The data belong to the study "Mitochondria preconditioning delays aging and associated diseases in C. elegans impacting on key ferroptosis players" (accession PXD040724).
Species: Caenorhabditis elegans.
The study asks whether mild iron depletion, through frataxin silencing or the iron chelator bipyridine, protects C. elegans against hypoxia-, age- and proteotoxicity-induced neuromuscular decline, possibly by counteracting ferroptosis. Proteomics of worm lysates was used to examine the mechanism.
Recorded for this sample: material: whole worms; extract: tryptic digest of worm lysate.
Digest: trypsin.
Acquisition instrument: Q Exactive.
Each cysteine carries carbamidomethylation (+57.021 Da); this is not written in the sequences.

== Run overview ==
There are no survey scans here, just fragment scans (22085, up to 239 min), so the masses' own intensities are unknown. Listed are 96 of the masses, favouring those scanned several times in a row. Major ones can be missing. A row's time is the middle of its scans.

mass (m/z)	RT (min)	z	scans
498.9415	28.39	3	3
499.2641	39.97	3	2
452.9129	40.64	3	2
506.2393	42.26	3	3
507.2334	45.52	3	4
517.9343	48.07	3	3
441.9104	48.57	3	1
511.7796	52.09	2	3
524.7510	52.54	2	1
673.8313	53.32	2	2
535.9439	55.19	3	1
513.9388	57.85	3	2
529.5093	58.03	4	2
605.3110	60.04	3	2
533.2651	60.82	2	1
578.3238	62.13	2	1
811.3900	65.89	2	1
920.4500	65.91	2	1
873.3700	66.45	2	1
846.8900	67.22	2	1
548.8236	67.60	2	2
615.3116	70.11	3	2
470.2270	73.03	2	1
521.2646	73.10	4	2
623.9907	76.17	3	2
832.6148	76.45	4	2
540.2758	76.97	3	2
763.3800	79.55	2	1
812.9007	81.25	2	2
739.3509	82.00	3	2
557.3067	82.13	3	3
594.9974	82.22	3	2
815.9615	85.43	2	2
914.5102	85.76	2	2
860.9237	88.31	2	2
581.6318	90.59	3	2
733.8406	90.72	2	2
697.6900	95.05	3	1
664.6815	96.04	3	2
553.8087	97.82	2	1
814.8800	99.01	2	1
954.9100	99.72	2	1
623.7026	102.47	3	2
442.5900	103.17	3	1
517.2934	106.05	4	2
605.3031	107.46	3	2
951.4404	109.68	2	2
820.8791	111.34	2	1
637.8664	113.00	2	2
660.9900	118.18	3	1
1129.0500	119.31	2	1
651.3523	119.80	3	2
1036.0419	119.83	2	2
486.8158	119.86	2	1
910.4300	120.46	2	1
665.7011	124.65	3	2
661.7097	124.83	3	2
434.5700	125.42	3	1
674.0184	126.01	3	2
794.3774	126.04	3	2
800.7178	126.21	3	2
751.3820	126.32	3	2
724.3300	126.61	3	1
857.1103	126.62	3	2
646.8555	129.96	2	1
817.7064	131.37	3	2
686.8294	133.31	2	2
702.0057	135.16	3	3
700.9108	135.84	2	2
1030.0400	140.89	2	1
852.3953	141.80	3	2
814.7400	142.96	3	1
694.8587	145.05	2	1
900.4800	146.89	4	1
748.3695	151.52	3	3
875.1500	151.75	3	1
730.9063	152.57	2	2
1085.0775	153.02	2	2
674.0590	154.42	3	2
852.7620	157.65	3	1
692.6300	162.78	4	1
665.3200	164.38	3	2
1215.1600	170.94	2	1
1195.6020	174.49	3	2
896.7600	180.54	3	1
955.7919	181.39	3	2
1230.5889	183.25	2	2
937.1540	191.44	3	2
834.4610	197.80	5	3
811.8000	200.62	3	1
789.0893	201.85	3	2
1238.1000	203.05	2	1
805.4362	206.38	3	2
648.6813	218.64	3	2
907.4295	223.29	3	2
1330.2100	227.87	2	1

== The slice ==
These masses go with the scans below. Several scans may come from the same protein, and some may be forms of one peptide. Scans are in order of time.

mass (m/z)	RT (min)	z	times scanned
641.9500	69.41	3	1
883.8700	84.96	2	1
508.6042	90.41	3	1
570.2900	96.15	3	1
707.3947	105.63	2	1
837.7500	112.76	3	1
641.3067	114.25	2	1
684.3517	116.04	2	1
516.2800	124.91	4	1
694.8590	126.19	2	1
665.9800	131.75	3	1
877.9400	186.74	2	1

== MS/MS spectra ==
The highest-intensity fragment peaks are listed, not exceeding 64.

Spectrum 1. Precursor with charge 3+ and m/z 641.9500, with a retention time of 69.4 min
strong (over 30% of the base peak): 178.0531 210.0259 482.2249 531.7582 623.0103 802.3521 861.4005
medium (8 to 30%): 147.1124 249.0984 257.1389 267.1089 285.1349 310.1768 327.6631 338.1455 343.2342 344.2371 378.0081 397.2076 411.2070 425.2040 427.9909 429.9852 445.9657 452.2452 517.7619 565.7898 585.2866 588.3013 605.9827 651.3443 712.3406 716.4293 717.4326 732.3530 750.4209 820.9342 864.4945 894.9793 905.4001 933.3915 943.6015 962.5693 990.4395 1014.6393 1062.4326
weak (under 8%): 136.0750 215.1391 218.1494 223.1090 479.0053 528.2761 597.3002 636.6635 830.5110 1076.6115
Call: RIEECGGMEEFTSSYK with an M+1 precursor, confident
Protein: 1,4-alpha-glucan branching enzyme (CELE_T04A8.7, Q22137)
Annotated peaks: immonium Y 136.0750, y1 147.1124, y2 310.1768, y3 397.2076, b4 528.2761, y5 585.2866, y6 732.3530, b7 802.3521, y7 861.4005, a8 905.4001, b8 933.3915, y8 990.4395, b9 1062.4326

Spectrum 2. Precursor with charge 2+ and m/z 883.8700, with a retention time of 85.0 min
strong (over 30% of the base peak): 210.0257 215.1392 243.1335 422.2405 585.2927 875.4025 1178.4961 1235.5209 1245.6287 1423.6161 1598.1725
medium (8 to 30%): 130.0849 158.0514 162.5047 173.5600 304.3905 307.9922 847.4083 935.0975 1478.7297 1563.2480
Call: IEECGGMEEFTSSYK, probable
Protein: 1,4-alpha-glucan branching enzyme (CELE_T04A8.7, Q22137)
Annotated peaks: y1-NH3 130.0849, a2 215.1392, b2 243.1335, y5 585.2927, y10 1178.4961, y11 1235.5209

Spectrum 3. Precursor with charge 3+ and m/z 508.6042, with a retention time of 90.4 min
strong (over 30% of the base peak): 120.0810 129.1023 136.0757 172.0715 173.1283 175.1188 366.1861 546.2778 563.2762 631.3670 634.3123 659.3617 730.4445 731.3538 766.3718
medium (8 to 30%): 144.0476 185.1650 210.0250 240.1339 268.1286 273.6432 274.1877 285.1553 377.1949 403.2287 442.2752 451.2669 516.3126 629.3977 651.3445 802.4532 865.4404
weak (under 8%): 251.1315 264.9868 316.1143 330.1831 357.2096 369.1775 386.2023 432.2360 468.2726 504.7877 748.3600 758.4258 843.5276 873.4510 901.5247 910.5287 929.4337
Call: RQFNLVDAEYLR, confident
Protein: 1,4-alpha-glucan branching enzyme (CELE_T04A8.7, Q22137)
Annotated peaks: immonium F 120.0810, immonium Y 136.0757, y1 175.1188, b4 2+ 273.6432, int. DAE 316.1143, b5 2+ 330.1831, b3 432.2360, y3 451.2669, b4 546.2778, y4-NH3 563.2762, a5 631.3670, y5-NH3 634.3123, y5 651.3445, b5 659.3617, y6-H2O 748.3600, b6 758.4258, y6 766.3718, y7 865.4404, b7 873.4510

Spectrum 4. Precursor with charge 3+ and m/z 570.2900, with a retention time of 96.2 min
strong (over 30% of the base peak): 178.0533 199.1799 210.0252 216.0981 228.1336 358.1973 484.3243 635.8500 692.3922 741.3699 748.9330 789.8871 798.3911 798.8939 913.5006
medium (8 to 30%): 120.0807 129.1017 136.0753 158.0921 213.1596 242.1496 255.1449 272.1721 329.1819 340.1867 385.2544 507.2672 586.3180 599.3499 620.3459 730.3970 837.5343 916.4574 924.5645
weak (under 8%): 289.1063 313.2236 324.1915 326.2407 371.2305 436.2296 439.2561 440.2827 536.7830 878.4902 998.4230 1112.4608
Call: INTYREFADDVLPR, confident
Protein: 1,4-alpha-glucan branching enzyme (CELE_T04A8.7, Q22137)
Annotated peaks: immonium F 120.0807, immonium Y 136.0753, y1-NH3 158.0921, b2 228.1336, y2-NH3 255.1449, y2 272.1721, b3 329.1819, y3 385.2544, y4 484.3243, y5 599.3499, y12 2+ 741.3699, y13-NH3 2+ 789.8871, y13 2+ 798.3911, y13 2+ 13C 798.8939

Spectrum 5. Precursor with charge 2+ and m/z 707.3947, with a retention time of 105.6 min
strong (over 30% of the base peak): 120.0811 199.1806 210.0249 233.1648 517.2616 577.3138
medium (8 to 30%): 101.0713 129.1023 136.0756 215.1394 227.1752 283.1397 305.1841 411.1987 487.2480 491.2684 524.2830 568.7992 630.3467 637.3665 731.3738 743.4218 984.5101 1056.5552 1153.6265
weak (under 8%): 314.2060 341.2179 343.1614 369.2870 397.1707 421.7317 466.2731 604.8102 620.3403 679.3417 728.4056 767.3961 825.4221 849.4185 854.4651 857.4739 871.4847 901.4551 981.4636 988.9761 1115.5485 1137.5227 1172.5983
Call: FLPGQQLLPDASK, confident
Protein: NFU1 iron-sulfur cluster scaffold homolog, mitochondrial (nfu-1, Q21915)
Annotated peaks: immonium Q 101.0713, immonium F 120.0811, y1-H2O 129.1023, int. LL-CO 199.1806, int. LL 227.1752, a2 233.1648, int. PGQ 283.1397, y3 305.1841, int. PGQQ 411.1987, y9-H2O 2+ 491.2684, y5 517.2616, int. PGQQL 524.2830, y11-NH3 2+ 568.7992, y11 2+ 577.3138, y6 630.3467, int. PGQQLL 637.3665, y7 743.4218, b7-NH3 767.3961, y8-NH3 854.4651, y8 871.4847, y10 1056.5552, y11 1153.6265

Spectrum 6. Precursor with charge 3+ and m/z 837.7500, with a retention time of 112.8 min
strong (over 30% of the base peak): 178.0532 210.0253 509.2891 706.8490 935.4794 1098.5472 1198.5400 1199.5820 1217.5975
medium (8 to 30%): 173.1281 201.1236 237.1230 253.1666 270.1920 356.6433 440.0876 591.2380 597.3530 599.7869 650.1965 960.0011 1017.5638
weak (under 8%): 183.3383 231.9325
Call: IRPMVQEDGGDITYVGFDDGVVK with an M+1 precursor, probable
Protein: NFU1 iron-sulfur cluster scaffold homolog, mitochondrial (nfu-1, Q21915)
Annotated peaks: y3 2+ 173.1281, b2-NH3 253.1666, b2 270.1920, b5 597.3530, b11 2+ 599.7869, b13 2+ 706.8490, y9 935.4794, y10 1098.5472, b11 1198.5400, y11 1199.5820

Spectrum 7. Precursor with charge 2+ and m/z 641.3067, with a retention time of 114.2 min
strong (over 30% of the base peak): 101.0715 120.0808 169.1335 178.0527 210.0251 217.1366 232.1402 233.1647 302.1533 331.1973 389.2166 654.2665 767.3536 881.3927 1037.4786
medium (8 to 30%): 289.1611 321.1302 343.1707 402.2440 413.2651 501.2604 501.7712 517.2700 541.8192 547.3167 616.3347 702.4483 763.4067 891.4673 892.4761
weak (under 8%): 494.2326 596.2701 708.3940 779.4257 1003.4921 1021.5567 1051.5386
Call: LMGVNLCFDGR, confident
Protein: 2-oxoacid dehydrogenase acyltransferase catalytic domain-containing protein (dlat-2, O45279)
Annotated peaks: immonium F 120.0808, a2 217.1366, y2 232.1402, b3 302.1533, y4 494.2326, y5 654.2665, y6 767.3536, y7 881.3927, y9 1037.4786

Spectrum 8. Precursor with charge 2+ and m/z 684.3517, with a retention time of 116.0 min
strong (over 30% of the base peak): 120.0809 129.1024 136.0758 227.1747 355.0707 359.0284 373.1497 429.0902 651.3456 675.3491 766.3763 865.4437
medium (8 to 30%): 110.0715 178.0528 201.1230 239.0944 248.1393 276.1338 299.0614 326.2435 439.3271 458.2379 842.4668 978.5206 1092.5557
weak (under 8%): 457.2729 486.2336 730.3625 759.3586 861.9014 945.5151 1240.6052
Compared with scan 3, the neutral mass is about 156.10 Da lighter. Shared peaks include that scan's y5, y6 and y7. Moved by the same mass: that scan's b3 to 276.1338 (b2 here).
Call: QFNLVDAEYLR, confident
Protein: 1,4-alpha-glucan branching enzyme (CELE_T04A8.7, Q22137)
Annotated peaks: immonium F 120.0809, immonium Y 136.0758, a2 248.1393, b2 276.1338, b3-NH3 373.1497, b4-NH3 486.2336, y5 651.3456, precursor-H2O 2+ 675.3491, y6 766.3763, y7 865.4437, y8 978.5206, y9 1092.5557

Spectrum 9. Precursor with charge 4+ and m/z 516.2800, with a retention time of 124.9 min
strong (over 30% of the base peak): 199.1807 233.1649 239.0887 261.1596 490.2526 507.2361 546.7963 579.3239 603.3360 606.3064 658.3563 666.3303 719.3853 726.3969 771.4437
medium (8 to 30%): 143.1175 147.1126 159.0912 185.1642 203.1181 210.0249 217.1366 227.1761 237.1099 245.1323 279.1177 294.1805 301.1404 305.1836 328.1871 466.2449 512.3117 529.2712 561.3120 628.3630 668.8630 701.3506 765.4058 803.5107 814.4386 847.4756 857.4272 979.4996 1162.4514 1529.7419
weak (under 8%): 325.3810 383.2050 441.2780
Call: AHSLGIFMLLDVVHSHASK, confident
Protein: 1,4-alpha-glucan branching enzyme (CELE_T04A8.7, Q22137)
Annotated peaks: y1 147.1126, y3 305.1836, int. LDV 328.1871, y7 2+ 383.2050, b5 466.2449, y9 2+ 490.2526, y5 529.2712, y10 2+ 546.7963, b6-H2O 561.3120, b6 579.3239, y11 2+ 603.3360, y6 666.3303, y12 2+ 668.8630, b7 726.3969, y7 765.4058, b8 857.4272, y9 979.4996

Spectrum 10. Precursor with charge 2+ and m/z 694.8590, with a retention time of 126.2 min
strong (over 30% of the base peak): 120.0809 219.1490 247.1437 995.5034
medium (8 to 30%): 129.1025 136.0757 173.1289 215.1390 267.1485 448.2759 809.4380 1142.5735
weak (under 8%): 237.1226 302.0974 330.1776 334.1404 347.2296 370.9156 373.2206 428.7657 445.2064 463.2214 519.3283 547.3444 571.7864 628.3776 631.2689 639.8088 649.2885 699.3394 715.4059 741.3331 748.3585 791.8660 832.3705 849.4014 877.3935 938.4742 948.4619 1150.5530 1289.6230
Call: VFFGEDFVTVTK, confident
Protein: NFU1 iron-sulfur cluster scaffold homolog, mitochondrial (nfu-1, Q21915)
Annotated peaks: immonium F 120.0809, y1-H2O 129.1025, a2 219.1490, b2 247.1437, int. GED 302.0974, int. FGE 334.1404, y3 347.2296, y4 448.2759, int. DFVT 463.2214, y5 547.3444, y10 2+ 571.7864, y7 809.4380, y8 938.4742, y9 995.5034, y10 1142.5735

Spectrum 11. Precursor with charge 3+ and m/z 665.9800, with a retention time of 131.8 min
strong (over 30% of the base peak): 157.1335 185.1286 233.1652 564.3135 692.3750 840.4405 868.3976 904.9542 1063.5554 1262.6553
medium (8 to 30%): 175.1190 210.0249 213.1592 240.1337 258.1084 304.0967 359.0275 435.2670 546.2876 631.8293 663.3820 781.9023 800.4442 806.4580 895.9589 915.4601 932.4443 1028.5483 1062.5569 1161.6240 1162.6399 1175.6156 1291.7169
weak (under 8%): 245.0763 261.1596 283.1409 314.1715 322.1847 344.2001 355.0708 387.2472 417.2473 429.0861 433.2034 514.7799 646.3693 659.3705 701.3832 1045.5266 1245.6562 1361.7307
Call: MGDESNVSFIDHVFLER with an M+1 precursor, probable
Annotated peaks: y1 175.1190, b3 304.0967, y3 417.2473, y8 2+ 514.7799, y4 564.3135, y10 2+ 631.8293, y5 663.3820, y13 2+ 781.9023, y6 800.4442, y7 915.4601, y16 2+ 932.4443, y8 1028.5483, y9 1175.6156, y10 1262.6553, y11 1361.7307

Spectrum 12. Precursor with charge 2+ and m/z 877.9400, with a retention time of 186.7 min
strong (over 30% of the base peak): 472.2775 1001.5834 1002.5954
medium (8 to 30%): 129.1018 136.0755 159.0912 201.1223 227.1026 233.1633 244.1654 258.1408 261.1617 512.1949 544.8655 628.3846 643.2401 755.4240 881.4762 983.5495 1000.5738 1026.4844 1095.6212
Call: N(deam)GIENMLTFYVPEVK, possible
Protein: NFU1 iron-sulfur cluster scaffold homolog, mitochondrial (nfu-1, Q21915), if the peptide is right
Annotated peaks: y1-H2O 129.1018, immonium Y 136.0755, a3 258.1408, y4 472.2775, b5-NH3 512.1949, b6-NH3 643.2401, y7 881.4762, y9 1095.6212

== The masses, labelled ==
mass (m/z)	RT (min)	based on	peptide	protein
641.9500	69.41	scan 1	RIEECGGMEEFTSSYK with an M+1 precursor	1,4-alpha-glucan branching enzyme (Q22137)
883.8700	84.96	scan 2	IEECGGMEEFTSSYK	1,4-alpha-glucan branching enzyme (Q22137)
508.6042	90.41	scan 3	RQFNLVDAEYLR	1,4-alpha-glucan branching enzyme (Q22137)
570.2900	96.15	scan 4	INTYREFADDVLPR	1,4-alpha-glucan branching enzyme (Q22137)
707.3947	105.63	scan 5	FLPGQQLLPDASK	nfu-1
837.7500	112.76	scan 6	IRPMVQEDGGDITYVGFDDGVVK with an M+1 precursor	nfu-1
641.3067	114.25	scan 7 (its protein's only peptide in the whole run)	LMGVNLCFDGR	dlat-2 (rests on one peptide)
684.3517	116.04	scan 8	QFNLVDAEYLR	1,4-alpha-glucan branching enzyme (Q22137)
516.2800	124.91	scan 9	AHSLGIFMLLDVVHSHASK	1,4-alpha-glucan branching enzyme (Q22137)
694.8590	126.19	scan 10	VFFGEDFVTVTK	nfu-1
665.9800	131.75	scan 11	MGDESNVSFIDHVFLER with an M+1 precursor	-
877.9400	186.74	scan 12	N(deam)GIENMLTFYVPEVK (uncertain)	nfu-1, if the peptide is right

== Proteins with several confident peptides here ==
- Scans 1, 2, 3, 4, 8 and 9: 6 peptides of 1,4-alpha-glucan branching enzyme (CELE_T04A8.7, Q22137). These scans cover residues 39-54, 194-207, 257-275 and 546-557 of its 681 residues.
- Scans 5, 6 and 10: 3 peptides of NFU1 iron-sulfur cluster scaffold homolog, mitochondrial (nfu-1, Q21915). These scans cover residues 36-48, 76-87 and 144-166 of its 227 residues. Scan 12 may belong here too.